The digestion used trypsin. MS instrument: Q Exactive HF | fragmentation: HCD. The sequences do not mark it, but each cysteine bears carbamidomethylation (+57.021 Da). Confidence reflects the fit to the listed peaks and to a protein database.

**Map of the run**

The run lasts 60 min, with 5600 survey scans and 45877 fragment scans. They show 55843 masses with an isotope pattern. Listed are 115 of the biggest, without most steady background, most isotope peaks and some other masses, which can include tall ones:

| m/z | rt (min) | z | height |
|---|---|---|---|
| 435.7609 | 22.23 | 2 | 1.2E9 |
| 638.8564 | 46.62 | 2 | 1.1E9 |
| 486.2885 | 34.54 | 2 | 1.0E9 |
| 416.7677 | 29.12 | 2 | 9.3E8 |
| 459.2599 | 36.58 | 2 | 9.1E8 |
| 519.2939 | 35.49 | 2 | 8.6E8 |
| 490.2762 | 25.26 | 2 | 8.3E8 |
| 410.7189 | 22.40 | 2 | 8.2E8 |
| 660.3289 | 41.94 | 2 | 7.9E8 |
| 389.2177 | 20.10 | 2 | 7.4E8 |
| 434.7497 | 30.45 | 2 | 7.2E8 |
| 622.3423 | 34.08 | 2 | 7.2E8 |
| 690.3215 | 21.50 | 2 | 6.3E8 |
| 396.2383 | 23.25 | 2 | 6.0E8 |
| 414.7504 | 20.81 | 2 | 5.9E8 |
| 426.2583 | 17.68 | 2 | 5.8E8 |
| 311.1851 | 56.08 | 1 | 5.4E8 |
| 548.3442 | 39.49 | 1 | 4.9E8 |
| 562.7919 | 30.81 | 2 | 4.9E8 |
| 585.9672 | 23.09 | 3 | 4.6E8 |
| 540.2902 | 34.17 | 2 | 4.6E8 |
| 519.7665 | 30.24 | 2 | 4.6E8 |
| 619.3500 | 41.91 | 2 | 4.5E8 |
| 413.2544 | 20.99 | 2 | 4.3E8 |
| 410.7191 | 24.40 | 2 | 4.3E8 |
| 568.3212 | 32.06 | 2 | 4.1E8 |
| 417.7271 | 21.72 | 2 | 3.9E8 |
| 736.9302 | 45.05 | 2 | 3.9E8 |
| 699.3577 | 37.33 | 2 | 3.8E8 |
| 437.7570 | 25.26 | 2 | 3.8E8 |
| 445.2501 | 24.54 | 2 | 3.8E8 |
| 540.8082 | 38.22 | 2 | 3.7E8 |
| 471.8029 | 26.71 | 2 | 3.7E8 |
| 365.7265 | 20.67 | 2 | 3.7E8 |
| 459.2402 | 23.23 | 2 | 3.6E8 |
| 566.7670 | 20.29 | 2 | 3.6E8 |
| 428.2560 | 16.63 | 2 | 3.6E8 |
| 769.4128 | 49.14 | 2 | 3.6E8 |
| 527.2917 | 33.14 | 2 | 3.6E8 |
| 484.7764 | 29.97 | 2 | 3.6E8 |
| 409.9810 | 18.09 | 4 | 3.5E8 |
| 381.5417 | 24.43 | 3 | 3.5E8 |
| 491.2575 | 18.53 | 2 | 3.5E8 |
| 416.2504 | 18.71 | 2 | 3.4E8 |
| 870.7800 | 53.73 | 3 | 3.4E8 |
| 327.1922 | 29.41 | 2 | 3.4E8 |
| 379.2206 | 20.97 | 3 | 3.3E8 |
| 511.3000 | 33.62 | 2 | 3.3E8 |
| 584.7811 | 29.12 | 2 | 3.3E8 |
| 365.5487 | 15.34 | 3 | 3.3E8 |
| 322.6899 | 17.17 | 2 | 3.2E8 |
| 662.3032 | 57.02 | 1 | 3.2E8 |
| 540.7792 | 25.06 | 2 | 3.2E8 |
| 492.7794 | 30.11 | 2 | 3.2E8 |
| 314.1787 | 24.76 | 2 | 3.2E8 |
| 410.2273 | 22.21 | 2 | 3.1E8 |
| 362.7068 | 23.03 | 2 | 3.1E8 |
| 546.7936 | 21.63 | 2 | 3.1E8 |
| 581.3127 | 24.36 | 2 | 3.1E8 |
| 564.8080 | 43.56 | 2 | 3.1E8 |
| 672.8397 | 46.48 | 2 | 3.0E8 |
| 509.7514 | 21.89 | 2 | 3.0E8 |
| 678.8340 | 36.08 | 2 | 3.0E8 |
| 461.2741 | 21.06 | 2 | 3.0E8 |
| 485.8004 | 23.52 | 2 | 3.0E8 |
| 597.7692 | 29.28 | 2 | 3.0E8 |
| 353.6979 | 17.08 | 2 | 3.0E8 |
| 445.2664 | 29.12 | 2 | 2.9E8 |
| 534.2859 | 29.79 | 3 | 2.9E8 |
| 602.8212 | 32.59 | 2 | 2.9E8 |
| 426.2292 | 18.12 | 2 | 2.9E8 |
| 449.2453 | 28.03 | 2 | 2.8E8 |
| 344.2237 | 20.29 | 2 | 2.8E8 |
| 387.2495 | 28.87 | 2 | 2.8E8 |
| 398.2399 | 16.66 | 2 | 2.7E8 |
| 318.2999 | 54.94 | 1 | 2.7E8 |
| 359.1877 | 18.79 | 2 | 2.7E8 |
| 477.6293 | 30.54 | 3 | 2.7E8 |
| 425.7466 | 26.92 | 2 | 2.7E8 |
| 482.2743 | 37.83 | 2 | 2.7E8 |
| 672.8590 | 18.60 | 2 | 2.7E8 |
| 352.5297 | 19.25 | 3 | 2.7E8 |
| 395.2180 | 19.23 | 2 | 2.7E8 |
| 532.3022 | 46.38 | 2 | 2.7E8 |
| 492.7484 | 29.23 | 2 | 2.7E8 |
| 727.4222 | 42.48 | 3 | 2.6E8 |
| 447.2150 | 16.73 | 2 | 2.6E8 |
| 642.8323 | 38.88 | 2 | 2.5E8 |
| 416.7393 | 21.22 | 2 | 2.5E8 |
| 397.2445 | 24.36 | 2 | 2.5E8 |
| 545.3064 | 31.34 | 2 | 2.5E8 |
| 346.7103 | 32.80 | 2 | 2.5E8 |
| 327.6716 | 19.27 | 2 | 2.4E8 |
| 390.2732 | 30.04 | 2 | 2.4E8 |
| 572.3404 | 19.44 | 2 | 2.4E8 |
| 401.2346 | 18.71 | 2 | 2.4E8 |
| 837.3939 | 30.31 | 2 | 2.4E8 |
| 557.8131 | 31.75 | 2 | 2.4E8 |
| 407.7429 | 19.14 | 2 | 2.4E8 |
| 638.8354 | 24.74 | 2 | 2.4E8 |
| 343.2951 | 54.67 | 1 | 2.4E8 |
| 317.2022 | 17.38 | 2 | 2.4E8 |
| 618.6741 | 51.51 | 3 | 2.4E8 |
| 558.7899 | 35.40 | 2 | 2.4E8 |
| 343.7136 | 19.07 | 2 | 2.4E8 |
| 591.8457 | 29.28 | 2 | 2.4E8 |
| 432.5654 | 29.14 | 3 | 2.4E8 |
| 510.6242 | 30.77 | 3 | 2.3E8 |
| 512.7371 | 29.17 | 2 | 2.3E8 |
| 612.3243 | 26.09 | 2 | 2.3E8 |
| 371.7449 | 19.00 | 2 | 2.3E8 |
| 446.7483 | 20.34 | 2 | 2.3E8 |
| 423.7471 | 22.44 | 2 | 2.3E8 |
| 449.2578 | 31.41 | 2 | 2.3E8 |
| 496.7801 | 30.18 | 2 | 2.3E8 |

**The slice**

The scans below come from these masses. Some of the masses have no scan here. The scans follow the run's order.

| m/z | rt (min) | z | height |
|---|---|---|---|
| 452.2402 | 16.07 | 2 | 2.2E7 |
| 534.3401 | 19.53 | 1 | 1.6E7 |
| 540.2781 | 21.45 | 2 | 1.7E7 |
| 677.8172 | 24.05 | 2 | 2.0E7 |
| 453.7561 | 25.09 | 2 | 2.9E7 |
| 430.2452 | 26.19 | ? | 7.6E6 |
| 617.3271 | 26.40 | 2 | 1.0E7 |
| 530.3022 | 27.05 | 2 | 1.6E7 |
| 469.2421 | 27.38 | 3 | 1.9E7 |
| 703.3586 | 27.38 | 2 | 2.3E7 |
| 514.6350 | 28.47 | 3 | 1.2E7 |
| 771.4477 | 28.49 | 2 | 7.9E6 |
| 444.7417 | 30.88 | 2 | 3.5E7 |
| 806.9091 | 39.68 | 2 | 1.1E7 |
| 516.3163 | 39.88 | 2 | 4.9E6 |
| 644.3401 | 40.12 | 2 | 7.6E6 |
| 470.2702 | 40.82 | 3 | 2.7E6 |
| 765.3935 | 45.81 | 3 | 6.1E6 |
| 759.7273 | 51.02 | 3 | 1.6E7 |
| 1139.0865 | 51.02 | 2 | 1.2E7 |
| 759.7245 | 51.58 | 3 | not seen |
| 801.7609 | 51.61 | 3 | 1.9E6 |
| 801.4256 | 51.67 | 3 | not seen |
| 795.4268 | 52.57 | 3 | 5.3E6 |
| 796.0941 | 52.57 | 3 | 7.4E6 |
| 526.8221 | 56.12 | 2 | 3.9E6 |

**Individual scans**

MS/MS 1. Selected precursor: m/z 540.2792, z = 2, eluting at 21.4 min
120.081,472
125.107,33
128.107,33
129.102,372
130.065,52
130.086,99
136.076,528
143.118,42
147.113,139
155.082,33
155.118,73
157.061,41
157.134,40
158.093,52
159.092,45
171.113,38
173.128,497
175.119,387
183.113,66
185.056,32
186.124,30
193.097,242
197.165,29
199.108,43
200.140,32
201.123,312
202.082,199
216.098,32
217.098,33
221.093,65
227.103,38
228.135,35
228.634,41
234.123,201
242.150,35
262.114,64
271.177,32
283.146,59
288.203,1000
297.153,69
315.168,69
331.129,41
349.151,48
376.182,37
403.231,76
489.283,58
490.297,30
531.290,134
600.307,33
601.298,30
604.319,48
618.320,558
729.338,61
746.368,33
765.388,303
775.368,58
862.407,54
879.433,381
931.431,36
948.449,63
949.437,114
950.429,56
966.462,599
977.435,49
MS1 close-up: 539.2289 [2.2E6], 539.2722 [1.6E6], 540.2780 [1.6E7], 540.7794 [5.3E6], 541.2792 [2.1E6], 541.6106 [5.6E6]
Peak identities:
175.12 y1
288.20 y2
403.23 y3
531.29 y4
618.32 y5
765.39 y6
879.43 y7
966.46 y8
201.12 b2
315.17 b3
158.09 y1-NH3
271.18 y2-NH3
600.31 y5-H2O
601.30 y5-NH3
862.41 y7-NH3
948.45 y8-H2O
949.44 y8-NH3
183.11 b2-H2O
297.15 b3-H2O
173.13 a2
202.08 internal SN
216.10 internal SQ
349.15 internal SNF
120.08 imm. F
Possible identities:
1) ISNFSQDIR (very strong)

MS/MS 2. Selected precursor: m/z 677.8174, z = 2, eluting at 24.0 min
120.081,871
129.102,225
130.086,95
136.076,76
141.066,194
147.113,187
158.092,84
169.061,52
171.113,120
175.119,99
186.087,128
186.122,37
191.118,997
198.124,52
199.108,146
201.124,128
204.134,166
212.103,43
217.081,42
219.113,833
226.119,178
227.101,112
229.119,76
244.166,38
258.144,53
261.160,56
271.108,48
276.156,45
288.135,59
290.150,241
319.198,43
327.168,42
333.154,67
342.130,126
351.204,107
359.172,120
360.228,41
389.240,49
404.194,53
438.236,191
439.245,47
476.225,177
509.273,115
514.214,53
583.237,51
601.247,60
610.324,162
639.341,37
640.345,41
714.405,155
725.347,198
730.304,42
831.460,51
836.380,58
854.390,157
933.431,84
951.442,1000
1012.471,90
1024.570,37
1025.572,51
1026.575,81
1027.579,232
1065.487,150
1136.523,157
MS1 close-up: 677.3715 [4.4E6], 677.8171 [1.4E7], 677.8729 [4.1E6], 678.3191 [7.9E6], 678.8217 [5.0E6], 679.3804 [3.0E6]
Peak identities:
147.11 y1
204.13 y2
351.20 y3
438.24 y4
509.27 y5
610.32 y6
725.35 y7
854.39 y8
951.44 y9
476.23 y9 2+
1065.49 y10
1136.52 y11
219.11 b2
290.15 b3
404.19 b4
129.10 y1-H2O
130.09 y1-NH3
186.12 y2-H2O
836.38 y8-H2O
933.43 y9-H2O
191.12 a2
158.09 internal AN-CO
186.09 internal AN
199.11 internal PE-CO
212.10 internal NP
217.08 internal DT
227.10 internal PE
333.15 internal FAN
342.13 internal PED
514.21 internal PEDTA
601.25 internal PEDTAS
120.08 imm. F
Possible identities:
1) AFANPEDTASFGK (very strong)

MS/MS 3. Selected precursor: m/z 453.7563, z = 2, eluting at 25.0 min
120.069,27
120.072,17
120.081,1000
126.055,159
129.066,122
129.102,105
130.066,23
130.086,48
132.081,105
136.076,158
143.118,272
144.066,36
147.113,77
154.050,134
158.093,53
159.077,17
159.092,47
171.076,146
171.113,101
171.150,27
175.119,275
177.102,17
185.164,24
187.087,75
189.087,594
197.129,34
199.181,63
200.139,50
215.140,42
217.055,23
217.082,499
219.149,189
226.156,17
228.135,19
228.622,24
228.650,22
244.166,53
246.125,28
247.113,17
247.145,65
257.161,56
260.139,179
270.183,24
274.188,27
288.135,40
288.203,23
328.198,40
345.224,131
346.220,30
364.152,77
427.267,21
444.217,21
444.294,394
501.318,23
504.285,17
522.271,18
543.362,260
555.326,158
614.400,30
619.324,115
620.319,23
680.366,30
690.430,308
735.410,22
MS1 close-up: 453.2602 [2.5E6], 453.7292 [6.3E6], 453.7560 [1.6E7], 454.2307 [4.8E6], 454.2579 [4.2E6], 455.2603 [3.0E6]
Peak identities:
175.12 y1
274.19 y2
345.22 y3
444.29 y4
543.36 y5
690.43 y6
217.08 b2
364.15 b3
158.09 y1-NH3
257.16 y2-NH3
328.20 y3-NH3
427.27 y4-NH3
189.09 a2
143.12 internal VA-CO
171.11 internal VA
219.15 internal FV-CO
247.15 internal FV
270.18 internal VVA
120.08 imm. F
Possible identities:
1) SEFVVAVR (very strong)

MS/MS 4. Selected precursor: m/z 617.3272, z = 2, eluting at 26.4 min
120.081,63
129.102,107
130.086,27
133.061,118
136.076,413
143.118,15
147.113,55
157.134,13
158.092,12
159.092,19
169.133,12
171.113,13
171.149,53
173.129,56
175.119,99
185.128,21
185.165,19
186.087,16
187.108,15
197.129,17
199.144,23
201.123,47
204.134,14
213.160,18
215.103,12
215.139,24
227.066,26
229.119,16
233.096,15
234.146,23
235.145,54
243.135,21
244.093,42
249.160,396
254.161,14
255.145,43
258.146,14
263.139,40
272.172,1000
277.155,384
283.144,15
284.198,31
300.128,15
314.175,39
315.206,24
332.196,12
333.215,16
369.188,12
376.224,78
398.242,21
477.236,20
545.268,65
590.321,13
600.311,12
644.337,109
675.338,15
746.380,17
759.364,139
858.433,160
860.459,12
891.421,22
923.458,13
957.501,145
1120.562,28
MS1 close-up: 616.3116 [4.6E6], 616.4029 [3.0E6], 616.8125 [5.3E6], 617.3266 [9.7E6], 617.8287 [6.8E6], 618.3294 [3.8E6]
Peak identities:
175.12 y1
272.17 y2
545.27 y5
644.34 y6
759.36 y7
858.43 y8
957.50 y9
1120.56 y10
277.16 b2
376.22 b3
590.32 b5
158.09 y1-NH3
254.16 y2-H2O
255.15 y2-NH3
369.19 y3-H2O
249.16 a2
171.15 internal VV-CO
187.11 internal VD-CO
199.14 internal VV
215.10 internal VD
235.15 internal YV-CO
258.15 internal VGT
263.14 internal YV
477.24 internal YVVD
136.08 imm. Y
Possible identities:
1) IYVVDVGTDPR (very strong)

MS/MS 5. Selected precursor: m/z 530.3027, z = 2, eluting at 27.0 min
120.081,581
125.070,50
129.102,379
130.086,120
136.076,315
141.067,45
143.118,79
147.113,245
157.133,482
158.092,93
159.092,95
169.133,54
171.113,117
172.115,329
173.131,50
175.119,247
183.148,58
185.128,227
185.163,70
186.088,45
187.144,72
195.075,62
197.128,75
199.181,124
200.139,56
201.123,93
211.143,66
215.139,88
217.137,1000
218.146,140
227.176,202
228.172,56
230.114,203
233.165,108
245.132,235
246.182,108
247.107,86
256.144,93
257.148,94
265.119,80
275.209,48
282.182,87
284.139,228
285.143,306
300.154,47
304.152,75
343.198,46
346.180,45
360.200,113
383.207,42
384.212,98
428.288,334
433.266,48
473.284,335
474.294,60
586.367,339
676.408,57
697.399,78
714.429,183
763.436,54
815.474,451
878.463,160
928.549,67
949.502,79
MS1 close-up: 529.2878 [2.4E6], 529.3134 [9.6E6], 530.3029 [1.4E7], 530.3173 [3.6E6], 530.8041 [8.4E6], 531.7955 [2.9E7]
Peak identities:
175.12 y1
360.20 y3
473.28 y4
586.37 y5
714.43 y6
815.47 y7
245.13 b2
346.18 b3
158.09 y1-NH3
697.40 y6-NH3
217.14 a2
343.20 internal LTQ
Possible identities:
1) MLTQIINAR (very strong)

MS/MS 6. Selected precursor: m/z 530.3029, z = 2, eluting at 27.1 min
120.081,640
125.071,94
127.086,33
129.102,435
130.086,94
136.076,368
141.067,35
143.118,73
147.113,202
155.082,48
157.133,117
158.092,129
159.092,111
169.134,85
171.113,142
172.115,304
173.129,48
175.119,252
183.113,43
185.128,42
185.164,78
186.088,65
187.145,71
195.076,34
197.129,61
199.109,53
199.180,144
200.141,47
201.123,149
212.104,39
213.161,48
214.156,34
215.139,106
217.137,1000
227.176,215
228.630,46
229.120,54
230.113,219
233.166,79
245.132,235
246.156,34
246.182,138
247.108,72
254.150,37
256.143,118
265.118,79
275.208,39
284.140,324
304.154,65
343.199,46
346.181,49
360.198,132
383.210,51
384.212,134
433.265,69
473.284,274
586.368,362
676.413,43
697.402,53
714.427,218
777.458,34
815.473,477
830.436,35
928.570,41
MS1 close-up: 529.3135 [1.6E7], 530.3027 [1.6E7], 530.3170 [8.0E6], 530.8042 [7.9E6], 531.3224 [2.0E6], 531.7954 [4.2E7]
Same precursor as scan 5 and at about the same time. Recurring here: scan 5's b2, b3, y1, y3, y4, y5, y6 and y7.
Peak identities:
175.12 y1
246.16 y2
360.20 y3
473.28 y4
586.37 y5
714.43 y6
815.47 y7
245.13 b2
346.18 b3
158.09 y1-NH3
228.63 y4-NH3 2+
697.40 y6-NH3
217.14 a2
343.20 internal LTQ
Possible identities:
1) MLTQIINAR (very strong)

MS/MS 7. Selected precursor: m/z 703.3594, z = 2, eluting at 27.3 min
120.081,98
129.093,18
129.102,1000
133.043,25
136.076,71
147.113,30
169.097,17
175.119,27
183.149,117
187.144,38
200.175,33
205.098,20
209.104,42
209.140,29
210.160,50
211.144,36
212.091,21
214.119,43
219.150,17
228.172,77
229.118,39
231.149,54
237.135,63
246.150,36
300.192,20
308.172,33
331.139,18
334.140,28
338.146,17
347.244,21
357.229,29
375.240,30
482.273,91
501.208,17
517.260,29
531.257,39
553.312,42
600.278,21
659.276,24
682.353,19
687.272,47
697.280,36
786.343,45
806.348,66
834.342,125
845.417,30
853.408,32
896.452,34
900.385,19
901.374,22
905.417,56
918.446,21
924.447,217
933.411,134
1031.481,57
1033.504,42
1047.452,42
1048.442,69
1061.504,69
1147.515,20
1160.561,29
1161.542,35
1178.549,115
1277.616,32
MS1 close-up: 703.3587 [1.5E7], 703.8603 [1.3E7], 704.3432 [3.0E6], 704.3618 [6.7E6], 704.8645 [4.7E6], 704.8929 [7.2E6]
Peak identities:
482.27 y4
553.31 y5
682.35 y6
845.42 y7
1031.48 y9
1178.55 y10
1277.62 y11
228.17 b2
375.24 b3
853.41 b7
924.45 b8
1061.50 b9
531.26 b9 2+
229.12 y2-NH3
210.16 b2-H2O
211.14 b2-NH3
357.23 b3-H2O
200.18 a2
347.24 a3
896.45 a8
308.17 internal AHV
334.14 internal FGE
338.15 internal EAH
501.21 internal YEAH
120.08 imm. F
136.08 imm. Y
Possible identities:
1) KVFGEYEAHVNL (very strong)

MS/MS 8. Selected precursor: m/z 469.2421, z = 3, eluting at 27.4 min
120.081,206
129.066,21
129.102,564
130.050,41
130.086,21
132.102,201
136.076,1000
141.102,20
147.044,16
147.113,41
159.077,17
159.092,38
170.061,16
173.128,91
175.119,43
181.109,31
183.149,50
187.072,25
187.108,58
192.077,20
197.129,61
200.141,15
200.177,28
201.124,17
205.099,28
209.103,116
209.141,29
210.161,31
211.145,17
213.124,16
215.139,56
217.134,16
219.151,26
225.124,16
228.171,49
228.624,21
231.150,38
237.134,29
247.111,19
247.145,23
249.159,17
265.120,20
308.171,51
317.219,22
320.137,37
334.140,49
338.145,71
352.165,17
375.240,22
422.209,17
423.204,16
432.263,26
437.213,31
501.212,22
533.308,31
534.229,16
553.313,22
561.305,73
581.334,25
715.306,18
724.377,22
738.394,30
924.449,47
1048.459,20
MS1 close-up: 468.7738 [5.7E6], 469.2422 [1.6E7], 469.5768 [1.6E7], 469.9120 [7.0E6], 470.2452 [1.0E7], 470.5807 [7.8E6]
Same neutral mass as scan 7, at another charge and at about the same time. The peaks in common include scan 7's b2, b3, b8 and y5.
Peak identities:
132.10 y1
553.31 y5
228.17 b2
375.24 b3
432.26 b4
561.31 b5
724.38 b6
924.45 b8
210.16 b2-H2O
211.15 b2-NH3
200.18 a2
533.31 a5
159.08 internal GE-CO
181.11 internal AH-CO
187.07 internal GE
205.10 internal FG
209.10 internal AH
209.14 internal HV-CO
219.15 internal VF-CO
237.13 internal HV
247.15 internal VF
308.17 internal AHV
320.14 internal EAH-H2O
334.14 internal FGE
338.15 internal EAH
437.21 internal EAHV
501.21 internal YEAH
120.08 imm. F
136.08 imm. Y
Possible identities:
1) KVFGEYEAHVNL (very strong)

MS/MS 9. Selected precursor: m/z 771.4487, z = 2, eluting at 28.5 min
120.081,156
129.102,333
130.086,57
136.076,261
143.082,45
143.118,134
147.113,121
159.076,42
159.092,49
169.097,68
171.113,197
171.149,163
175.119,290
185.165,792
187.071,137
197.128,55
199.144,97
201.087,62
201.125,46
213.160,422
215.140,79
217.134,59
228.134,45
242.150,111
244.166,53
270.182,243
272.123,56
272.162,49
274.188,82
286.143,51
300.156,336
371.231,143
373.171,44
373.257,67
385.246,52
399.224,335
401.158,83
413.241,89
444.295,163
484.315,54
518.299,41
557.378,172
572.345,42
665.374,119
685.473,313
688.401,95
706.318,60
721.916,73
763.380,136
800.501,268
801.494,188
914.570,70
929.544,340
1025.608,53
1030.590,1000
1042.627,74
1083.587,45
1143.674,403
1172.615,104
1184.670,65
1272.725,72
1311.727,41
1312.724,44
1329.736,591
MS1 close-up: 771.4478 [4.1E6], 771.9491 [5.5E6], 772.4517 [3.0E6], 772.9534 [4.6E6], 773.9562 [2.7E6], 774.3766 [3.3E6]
Peak identities:
175.12 y1
274.19 y2
373.26 y3
444.30 y4
557.38 y5
685.47 y6
800.50 y7
929.54 y8
1030.59 y9
1143.67 y10
572.35 y10 2+
1272.73 y11
1329.74 y12
665.37 y12 2+
721.92 y13 2+
213.16 b2
270.18 b3
399.22 b4
1311.73 y12-H2O
1312.72 y12-NH3
185.17 a2
371.23 a4
143.12 internal LG-CO
159.08 internal GE-CO
171.11 internal LG
171.15 internal VV-CO
187.07 internal GE
197.13 internal IT-H2O
199.14 internal VV
215.14 internal IT
300.16 internal LGE
373.17 internal EDK
413.24 internal LGEI
Possible identities:
1) VLGEITEDKLAVVR (very strong)

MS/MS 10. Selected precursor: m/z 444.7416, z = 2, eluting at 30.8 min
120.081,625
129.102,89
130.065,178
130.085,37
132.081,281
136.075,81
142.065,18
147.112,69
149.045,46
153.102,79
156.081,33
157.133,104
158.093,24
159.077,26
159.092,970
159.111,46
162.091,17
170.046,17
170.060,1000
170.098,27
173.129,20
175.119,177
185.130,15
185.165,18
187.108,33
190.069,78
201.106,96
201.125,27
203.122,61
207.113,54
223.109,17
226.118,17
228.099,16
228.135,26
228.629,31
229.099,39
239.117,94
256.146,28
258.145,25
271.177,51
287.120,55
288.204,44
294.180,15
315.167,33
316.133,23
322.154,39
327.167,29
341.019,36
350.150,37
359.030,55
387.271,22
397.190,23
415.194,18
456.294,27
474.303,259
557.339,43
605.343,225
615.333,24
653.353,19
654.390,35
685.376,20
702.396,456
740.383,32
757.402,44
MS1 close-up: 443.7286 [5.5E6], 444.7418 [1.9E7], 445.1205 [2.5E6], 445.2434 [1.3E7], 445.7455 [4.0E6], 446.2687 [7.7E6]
Peak identities:
175.12 y1
288.20 y2
387.27 y3
474.30 y4
605.34 y5
702.40 y6
158.09 y1-NH3
271.18 y2-NH3
456.29 y4-H2O
685.38 y6-NH3
256.15 a2
316.13 internal PMS
159.09 imm. W
Possible identities:
1) WPMSVIR (very strong)

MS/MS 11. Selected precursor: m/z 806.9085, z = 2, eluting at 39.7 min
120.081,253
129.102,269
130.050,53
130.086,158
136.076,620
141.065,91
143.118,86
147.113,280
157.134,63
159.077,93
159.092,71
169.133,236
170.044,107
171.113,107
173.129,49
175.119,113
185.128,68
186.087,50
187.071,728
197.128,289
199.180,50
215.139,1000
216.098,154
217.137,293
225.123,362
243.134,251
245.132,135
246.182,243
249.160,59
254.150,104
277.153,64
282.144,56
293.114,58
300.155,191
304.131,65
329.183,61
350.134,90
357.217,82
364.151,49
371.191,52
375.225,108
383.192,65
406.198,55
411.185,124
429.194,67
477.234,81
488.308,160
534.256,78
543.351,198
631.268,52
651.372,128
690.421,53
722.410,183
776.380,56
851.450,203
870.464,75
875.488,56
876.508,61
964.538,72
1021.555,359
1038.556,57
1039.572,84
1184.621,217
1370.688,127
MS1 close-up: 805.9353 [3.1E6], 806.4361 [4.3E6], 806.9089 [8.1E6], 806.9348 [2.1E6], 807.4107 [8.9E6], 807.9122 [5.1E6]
Peak identities:
147.11 y1
246.18 y2
375.23 y3
488.31 y4
651.37 y5
722.41 y6
851.45 y7
964.54 y8
1021.56 y9
1184.62 y10
1370.69 y12
243.13 b2
300.16 b3
429.19 b4
129.10 y1-H2O
130.09 y1-NH3
357.22 y3-H2O
225.12 b2-H2O
282.14 b3-H2O
411.19 b4-H2O
631.27 b6-H2O
215.14 a2
143.12 internal LG-CO
159.08 internal GE-CO
171.11 internal LG
187.07 internal GE
249.16 internal YL-CO
277.15 internal YL
293.11 internal EY
350.13 internal GEY
364.15 internal EAY
371.19 internal GLEA
406.20 internal YLE
477.23 internal LEAY
136.08 imm. Y
Possible identities:
1) ELGEYGLEAYLEVK (very strong)

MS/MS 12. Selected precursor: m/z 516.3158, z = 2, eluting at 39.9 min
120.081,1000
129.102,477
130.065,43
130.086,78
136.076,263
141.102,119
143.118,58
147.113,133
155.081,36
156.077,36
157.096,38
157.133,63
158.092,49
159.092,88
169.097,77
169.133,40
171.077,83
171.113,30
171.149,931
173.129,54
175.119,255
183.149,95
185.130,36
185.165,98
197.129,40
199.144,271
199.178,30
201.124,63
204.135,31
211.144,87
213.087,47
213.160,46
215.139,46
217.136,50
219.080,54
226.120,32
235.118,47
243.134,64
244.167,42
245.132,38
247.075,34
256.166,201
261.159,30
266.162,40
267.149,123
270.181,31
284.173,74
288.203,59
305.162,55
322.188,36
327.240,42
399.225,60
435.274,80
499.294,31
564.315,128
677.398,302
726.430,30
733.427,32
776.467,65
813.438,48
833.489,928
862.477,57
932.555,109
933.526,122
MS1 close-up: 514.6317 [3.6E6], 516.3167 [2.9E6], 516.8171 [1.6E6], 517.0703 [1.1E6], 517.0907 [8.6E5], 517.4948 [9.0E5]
Peak identities:
175.12 y1
322.19 y2
435.27 y3
564.32 y4
677.40 y5
776.47 y6
833.49 y7
932.56 y8
199.14 b2
256.17 b3
158.09 y1-NH3
305.16 y2-NH3
171.15 a2
129.10 internal VG-CO
157.10 internal VG
185.17 internal VI-CO
213.16 internal VI
215.14 internal IE-CO
243.13 internal IE
261.16 internal LF
270.18 internal GVI
399.23 internal GVIE
120.08 imm. F
Possible identities:
1) VVGVIELFR (very strong)

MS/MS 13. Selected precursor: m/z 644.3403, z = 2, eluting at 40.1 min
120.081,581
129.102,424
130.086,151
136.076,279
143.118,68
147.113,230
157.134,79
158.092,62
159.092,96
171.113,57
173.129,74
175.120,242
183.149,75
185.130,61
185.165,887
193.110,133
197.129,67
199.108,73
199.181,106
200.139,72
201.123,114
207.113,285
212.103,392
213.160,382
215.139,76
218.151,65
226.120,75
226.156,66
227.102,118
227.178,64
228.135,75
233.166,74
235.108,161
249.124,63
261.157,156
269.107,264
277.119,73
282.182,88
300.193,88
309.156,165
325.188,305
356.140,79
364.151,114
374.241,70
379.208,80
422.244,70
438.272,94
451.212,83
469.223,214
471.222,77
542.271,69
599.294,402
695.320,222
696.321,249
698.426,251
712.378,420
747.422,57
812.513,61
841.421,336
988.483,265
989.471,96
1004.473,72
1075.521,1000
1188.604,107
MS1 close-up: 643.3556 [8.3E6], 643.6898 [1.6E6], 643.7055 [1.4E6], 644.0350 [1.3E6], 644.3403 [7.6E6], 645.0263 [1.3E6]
Peak identities:
175.12 y1
379.21 y3
542.27 y4
599.29 y5
712.38 y6
841.42 y7
988.48 y8
1075.52 y9
1188.60 y10
213.16 b2
300.19 b3
158.09 y1-NH3
282.18 b3-H2O
185.17 a2
143.12 internal LG-CO
171.11 internal LG
173.13 internal LS-CO
201.12 internal LS
207.11 internal SF-CO
235.11 internal SF
249.12 internal FE-CO
277.12 internal FE
364.15 internal SFE
120.08 imm. F
136.08 imm. Y
Possible identities:
1) VLSFELGYGFR (very strong)

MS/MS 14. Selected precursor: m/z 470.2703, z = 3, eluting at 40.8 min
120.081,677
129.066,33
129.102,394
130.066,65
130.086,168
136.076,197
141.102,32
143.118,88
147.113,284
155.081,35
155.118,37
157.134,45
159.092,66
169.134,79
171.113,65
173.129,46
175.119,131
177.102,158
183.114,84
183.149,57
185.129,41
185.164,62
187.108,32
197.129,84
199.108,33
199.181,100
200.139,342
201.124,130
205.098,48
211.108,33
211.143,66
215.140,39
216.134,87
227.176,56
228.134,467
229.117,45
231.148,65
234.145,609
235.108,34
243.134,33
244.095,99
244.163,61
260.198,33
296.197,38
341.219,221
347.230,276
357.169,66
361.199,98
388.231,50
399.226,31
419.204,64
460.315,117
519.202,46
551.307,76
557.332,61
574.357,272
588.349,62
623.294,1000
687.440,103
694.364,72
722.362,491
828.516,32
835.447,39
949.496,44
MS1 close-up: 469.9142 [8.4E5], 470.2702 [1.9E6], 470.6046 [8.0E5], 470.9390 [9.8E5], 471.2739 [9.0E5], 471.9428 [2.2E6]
Peak identities:
147.11 y1
234.15 y2
347.23 y3
460.32 y4
574.36 y5
687.44 y6
205.10 b2
361.20 b3
623.29 b5
722.36 b6
835.45 b7
949.50 b8
129.10 y1-H2O
130.09 y1-NH3
216.13 y2-H2O
557.33 y5-NH3
177.10 a2
694.36 a6
173.13 internal IS-CO
183.11 internal IS-H2O
199.18 internal LI-CO
200.14 internal IN-CO
201.12 internal IS
227.18 internal LI
228.13 internal IN
341.22 internal INL
419.20 internal RFD
120.08 imm. F
Possible identities:
1) GFRFDVINLISK (very strong)

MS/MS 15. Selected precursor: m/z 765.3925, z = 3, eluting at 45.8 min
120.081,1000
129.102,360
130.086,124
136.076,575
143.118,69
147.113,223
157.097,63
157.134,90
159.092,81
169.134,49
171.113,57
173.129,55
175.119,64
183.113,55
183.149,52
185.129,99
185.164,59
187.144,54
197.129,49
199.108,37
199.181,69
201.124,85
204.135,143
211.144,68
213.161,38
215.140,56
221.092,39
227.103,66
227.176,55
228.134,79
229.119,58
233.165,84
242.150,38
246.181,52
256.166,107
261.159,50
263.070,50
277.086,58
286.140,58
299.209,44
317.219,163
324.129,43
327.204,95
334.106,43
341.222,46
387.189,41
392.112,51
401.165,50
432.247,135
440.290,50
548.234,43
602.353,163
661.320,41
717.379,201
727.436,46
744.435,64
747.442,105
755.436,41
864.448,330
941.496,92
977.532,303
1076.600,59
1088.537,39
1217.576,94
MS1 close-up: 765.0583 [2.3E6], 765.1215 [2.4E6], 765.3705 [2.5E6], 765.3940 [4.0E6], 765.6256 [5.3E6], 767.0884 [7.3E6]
Peak identities:
147.11 y1
204.14 y2
317.22 y3
432.25 y4
602.35 y6
717.38 y7
864.45 y8
977.53 y9
1076.60 y10
157.10 b2
256.17 b3
327.20 b4
440.29 b5
755.44 b8
941.50 b10
1088.54 b11
1217.58 b12
130.09 y1-NH3
299.21 y3-H2O
129.10 a2
727.44 a8
143.12 internal VA-CO
157.13 internal AI-CO
171.11 internal VA
173.13 internal SL-CO
183.11 internal SL-H2O
185.13 internal AI
185.16 internal VL-CO
201.12 internal SL
213.16 internal VL
228.13 internal GVA
229.12 internal ID
233.17 internal LF-CO
261.16 internal LF
263.07 internal DM(+15.99)
277.09 internal M(+15.99)E
286.14 internal DGI
334.11 internal ADM(+15.99)
341.22 internal GVAI
387.19 internal AIDS
392.11 internal DM(+15.99)E
401.17 internal DGID
120.08 imm. F
Possible identities:
1) VGVAIDSLADM(+15.99)EVLFDGIDLGK as its M+1 isotope (very strong)

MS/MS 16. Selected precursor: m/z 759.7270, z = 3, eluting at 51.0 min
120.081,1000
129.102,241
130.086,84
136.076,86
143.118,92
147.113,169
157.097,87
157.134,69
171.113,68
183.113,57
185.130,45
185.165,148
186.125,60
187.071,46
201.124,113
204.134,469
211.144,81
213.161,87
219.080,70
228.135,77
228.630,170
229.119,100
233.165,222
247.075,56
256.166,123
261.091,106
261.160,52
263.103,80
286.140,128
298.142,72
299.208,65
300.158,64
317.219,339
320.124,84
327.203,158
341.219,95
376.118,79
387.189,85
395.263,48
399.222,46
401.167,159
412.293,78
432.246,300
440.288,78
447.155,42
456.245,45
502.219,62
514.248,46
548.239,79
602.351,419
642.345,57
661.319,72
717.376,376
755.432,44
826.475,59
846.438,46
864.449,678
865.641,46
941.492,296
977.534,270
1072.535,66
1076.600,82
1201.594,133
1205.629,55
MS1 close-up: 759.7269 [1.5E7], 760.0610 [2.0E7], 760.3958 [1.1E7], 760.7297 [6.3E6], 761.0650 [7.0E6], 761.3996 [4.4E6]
Peak identities:
147.11 y1
204.13 y2
317.22 y3
432.25 y4
602.35 y6
717.38 y7
864.45 y8
977.53 y9
1076.60 y10
157.10 b2
256.17 b3
327.20 b4
440.29 b5
642.35 b7
755.43 b8
826.48 b9
941.49 b10
1072.54 b11
130.09 y1-NH3
186.13 y2-H2O
299.21 y3-H2O
846.44 y8-H2O
129.10 a2
412.29 a5
143.12 internal VA-CO
157.13 internal AI-CO
171.11 internal VA
183.11 internal SL-H2O
185.13 internal AI
185.17 internal VL-CO
187.07 internal AD
201.12 internal SL
213.16 internal VL
219.08 internal DM-CO
228.14 internal GVA
229.12 internal ID
233.17 internal LF-CO
247.08 internal DM
261.09 internal ME
261.16 internal LF
263.10 internal FD
286.14 internal DGI
300.16 internal AID
320.12 internal FDG
341.22 internal GVAI
376.12 internal DME
387.19 internal AIDS
399.22 internal VAID
401.17 internal DGID
447.16 internal ADME
120.08 imm. F
Possible identities:
1) VGVAIDSLADMEVLFDGIDLGK (very strong)

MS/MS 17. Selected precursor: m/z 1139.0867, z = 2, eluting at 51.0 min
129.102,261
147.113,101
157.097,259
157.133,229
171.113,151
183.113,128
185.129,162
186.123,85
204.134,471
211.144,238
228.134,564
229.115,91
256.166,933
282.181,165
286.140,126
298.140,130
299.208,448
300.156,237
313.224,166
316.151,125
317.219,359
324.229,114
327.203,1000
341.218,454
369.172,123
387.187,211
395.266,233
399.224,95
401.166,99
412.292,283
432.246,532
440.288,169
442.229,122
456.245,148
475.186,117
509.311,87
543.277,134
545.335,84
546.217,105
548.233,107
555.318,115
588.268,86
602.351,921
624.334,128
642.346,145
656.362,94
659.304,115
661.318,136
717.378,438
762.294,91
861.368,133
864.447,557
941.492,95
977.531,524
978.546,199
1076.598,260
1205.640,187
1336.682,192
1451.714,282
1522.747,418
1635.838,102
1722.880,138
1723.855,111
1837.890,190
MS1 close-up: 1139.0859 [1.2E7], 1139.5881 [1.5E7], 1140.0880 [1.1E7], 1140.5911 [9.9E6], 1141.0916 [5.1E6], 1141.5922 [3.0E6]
Same neutral mass as scan 16, in a different charge state and at about the same time. Recurring here: that scan's y2, y3, y4, y6, y7, y8, y9 and y10.
Peak identities:
147.11 y1
204.13 y2
317.22 y3
432.25 y4
545.34 y5
602.35 y6
717.38 y7
864.45 y8
977.53 y9
1076.60 y10
1205.64 y11
1336.68 y12
1451.71 y13
1522.75 y14
1635.84 y15
1837.89 y17
157.10 b2
256.17 b3
327.20 b4
440.29 b5
555.32 b6
642.35 b7
941.49 b10
186.12 y2-H2O
299.21 y3-H2O
624.33 b7-H2O
129.10 a2
412.29 a5
157.13 internal AI-CO
171.11 internal VA
185.13 internal AI
228.13 internal GVA
286.14 internal DGI
298.14 internal IDS-H2O
300.16 internal AID
316.15 internal IDS
341.22 internal GVAI
387.19 internal AIDS
399.22 internal VAID
401.17 internal DGID
475.19 internal DMEV
Possible identities:
1) VGVAIDSLADMEVLFDGIDLGK (very strong)

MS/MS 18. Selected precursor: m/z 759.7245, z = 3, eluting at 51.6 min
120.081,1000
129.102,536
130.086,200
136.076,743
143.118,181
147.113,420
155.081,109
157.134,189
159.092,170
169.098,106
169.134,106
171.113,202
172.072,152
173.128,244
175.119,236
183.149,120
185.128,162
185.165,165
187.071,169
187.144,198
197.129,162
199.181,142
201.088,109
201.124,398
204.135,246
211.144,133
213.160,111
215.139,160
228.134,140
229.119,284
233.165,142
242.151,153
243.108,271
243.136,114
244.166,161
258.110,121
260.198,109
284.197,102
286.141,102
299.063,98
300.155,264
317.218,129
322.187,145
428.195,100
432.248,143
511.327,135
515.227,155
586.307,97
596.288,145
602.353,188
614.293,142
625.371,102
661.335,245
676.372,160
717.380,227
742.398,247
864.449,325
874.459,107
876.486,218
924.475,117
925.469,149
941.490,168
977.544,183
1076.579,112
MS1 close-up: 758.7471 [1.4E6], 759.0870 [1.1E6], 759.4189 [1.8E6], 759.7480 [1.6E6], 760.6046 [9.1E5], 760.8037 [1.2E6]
The same neutral mass as scan 17, in a different charge state. Recurring here: that scan's y1, y2, y3, y4, y6, y7, y8 and y9.
Peak identities:
147.11 y1
204.14 y2
317.22 y3
432.25 y4
602.35 y6
717.38 y7
864.45 y8
977.54 y9
941.49 b10
130.09 y1-NH3
129.10 a2
228.13 internal GVA
284.20 internal VAI
286.14 internal DGI
300.16 internal AID
120.08 imm. F
Possible identities:
1) VGVAIDSLADMEVLFDGIDLGK (strong)

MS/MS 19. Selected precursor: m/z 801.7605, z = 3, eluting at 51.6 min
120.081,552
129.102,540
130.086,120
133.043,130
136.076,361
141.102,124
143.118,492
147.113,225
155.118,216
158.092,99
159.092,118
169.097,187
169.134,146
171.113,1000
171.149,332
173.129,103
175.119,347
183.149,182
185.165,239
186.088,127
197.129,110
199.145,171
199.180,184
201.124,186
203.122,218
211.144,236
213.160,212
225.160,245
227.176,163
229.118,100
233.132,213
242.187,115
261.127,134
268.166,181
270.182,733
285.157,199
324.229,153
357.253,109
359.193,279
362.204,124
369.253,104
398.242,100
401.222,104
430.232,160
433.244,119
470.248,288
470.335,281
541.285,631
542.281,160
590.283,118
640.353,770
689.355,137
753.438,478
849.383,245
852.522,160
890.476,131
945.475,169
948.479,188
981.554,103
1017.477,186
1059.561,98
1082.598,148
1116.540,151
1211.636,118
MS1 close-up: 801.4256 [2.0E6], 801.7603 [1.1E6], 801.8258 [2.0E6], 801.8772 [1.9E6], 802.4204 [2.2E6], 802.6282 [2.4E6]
Peak identities:
147.11 y1
359.19 y3
430.23 y4
945.48 y9
261.13 b2
590.28 b5
689.36 b6
849.38 b7
1017.48 b9
1116.54 b10
129.10 y1-H2O
130.09 y1-NH3
197.13 b2-CH4SO
233.13 a2
133.04 imm. C(cam)
Possible identities:
1) M(+15.99)ISEIVCPAVLLLGEVVMAPDK as its M+3 isotope (strong)

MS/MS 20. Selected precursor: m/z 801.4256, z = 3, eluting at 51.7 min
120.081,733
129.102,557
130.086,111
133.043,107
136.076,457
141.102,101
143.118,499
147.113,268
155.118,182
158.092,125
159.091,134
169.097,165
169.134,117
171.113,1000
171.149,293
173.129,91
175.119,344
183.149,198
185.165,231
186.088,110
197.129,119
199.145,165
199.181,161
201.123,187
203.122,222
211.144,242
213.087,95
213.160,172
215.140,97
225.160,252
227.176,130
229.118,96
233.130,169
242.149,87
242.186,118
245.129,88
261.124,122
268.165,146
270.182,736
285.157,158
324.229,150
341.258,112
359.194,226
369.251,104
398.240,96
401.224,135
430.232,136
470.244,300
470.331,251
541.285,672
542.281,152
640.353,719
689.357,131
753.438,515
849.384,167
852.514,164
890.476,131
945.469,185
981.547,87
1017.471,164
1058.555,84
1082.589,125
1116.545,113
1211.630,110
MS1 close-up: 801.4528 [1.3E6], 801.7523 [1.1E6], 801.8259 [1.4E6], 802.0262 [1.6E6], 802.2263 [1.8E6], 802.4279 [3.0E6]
Peak identities:
147.11 y1
359.19 y3
430.23 y4
945.47 y9
1058.56 y10
261.12 b2
689.36 b6
849.38 b7
1017.47 b9
1116.55 b10
129.10 y1-H2O
130.09 y1-NH3
197.13 b2-CH4SO
1211.63 b11-H2O
233.13 a2
133.04 imm. C(cam)
Possible identities:
1) M(+15.99)ISEIVCPAVLLLGEVVMAPDK as its M+2 isotope (strong)

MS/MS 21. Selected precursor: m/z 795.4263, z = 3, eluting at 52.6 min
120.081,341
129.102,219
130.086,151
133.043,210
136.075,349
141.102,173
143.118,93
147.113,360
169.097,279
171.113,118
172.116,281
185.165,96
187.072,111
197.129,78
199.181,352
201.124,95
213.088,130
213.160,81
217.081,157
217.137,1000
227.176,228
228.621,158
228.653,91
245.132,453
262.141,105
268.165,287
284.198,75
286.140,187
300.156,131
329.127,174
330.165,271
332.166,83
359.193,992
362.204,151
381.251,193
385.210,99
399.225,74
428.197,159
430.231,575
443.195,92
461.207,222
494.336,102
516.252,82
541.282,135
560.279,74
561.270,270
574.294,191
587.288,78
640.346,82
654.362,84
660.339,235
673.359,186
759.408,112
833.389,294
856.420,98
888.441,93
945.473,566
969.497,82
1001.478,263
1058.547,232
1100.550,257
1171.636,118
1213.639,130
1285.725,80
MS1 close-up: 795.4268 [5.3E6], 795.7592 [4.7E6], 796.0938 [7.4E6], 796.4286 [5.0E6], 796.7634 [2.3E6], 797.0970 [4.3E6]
Peak identities:
147.11 y1
262.14 y2
359.19 y3
430.23 y4
561.27 y5
660.34 y6
759.41 y7
888.44 y8
945.47 y9
1058.55 y10
1171.64 y11
245.13 b2
332.17 b3
461.21 b4
574.29 b5
673.36 b6
833.39 b7
1001.48 b9
1100.55 b10
1213.64 b11
129.10 y1-H2O
130.09 y1-NH3
443.20 b4-H2O
217.14 a2
141.10 internal PA-CO
143.12 internal AV-CO
169.10 internal PA
171.11 internal AV
185.17 internal IV-CO
187.07 internal GE
199.18 internal LL-CO
201.12 internal IS
213.09 internal PD
213.16 internal IV
217.08 internal SE
227.18 internal LL
268.17 internal PAV
284.20 internal AVL
286.14 internal GEV
300.16 internal LGE
329.13 internal CPA
330.17 internal ISE
381.25 internal PAVL
385.21 internal GEVV
399.23 internal LGEV
428.20 internal VCPA
494.34 internal PAVLL
133.04 imm. C(cam)
Possible identities:
1) MISEIVCPAVLLLGEVVMAPDK (very strong)

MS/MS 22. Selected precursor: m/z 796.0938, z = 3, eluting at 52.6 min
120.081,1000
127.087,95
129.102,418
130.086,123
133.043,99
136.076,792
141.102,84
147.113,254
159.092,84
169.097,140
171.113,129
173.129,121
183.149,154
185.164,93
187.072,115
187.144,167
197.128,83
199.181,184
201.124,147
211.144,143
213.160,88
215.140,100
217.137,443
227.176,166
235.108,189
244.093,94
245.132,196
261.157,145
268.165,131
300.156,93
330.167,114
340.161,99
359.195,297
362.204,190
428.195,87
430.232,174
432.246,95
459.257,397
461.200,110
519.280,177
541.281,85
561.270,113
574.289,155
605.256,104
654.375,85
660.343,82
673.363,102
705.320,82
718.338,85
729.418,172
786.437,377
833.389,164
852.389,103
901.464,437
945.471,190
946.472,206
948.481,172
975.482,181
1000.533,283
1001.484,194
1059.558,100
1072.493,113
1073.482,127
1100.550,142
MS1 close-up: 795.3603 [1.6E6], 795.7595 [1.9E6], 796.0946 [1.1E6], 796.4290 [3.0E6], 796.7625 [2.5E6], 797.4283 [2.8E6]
Peak identities:
147.11 y1
359.20 y3
430.23 y4
561.27 y5
660.34 y6
945.47 y9
245.13 b2
461.20 b4
574.29 b5
673.36 b6
833.39 b7
1001.48 b9
1100.55 b10
129.10 y1-H2O
130.09 y1-NH3
217.14 a2
268.17 internal PAV
300.16 internal LGE
330.17 internal ISE
428.20 internal VCPA
133.04 imm. C(cam)
946.47 y9 isotope
Possible identities:
1) MISEIVCPAVLLLGEVVMAPDK as its M+2 isotope (very strong)

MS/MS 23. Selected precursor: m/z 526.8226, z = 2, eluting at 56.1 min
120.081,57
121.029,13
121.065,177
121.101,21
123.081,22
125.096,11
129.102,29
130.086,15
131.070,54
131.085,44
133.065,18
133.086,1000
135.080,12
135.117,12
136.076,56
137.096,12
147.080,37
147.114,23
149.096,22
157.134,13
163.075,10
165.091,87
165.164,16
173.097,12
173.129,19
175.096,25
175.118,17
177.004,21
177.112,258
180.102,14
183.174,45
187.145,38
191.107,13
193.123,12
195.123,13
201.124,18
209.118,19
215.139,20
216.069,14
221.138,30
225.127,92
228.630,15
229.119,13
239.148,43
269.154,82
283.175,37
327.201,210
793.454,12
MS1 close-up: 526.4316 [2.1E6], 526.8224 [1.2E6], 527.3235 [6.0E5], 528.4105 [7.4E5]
Peak identities: no ion series assigned
Possible identities: unknown

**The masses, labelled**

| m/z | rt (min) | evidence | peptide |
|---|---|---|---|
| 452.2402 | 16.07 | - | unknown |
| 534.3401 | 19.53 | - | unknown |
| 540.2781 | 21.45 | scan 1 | ISNFSQDIR |
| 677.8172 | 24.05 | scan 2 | AFANPEDTASFGK |
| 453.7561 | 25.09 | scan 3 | SEFVVAVR |
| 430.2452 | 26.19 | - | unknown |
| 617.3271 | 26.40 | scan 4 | IYVVDVGTDPR |
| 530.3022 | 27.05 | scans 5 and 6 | MLTQIINAR |
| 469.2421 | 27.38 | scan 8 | KVFGEYEAHVNL |
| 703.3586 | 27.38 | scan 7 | KVFGEYEAHVNL |
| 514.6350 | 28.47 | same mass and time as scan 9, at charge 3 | VLGEITEDKLAVVR |
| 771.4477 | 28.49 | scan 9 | VLGEITEDKLAVVR |
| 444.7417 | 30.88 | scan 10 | WPMSVIR |
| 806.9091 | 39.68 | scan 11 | ELGEYGLEAYLEVK |
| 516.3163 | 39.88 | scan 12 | VVGVIELFR |
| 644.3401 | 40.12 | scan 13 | VLSFELGYGFR |
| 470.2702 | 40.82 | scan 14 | GFRFDVINLISK |
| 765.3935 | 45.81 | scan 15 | VGVAIDSLADM(+15.99)EVLFDGIDLGK as its M+1 isotope |
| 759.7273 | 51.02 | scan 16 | VGVAIDSLADMEVLFDGIDLGK |
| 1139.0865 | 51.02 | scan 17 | VGVAIDSLADMEVLFDGIDLGK |
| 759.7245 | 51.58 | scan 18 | VGVAIDSLADMEVLFDGIDLGK |
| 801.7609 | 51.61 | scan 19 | M(+15.99)ISEIVCPAVLLLGEVVMAPDK as its M+3 isotope |
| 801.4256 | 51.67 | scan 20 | M(+15.99)ISEIVCPAVLLLGEVVMAPDK as its M+2 isotope |
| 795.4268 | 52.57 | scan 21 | MISEIVCPAVLLLGEVVMAPDK |
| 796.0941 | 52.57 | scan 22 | MISEIVCPAVLLLGEVVMAPDK as its M+2 isotope |
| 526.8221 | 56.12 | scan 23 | unknown |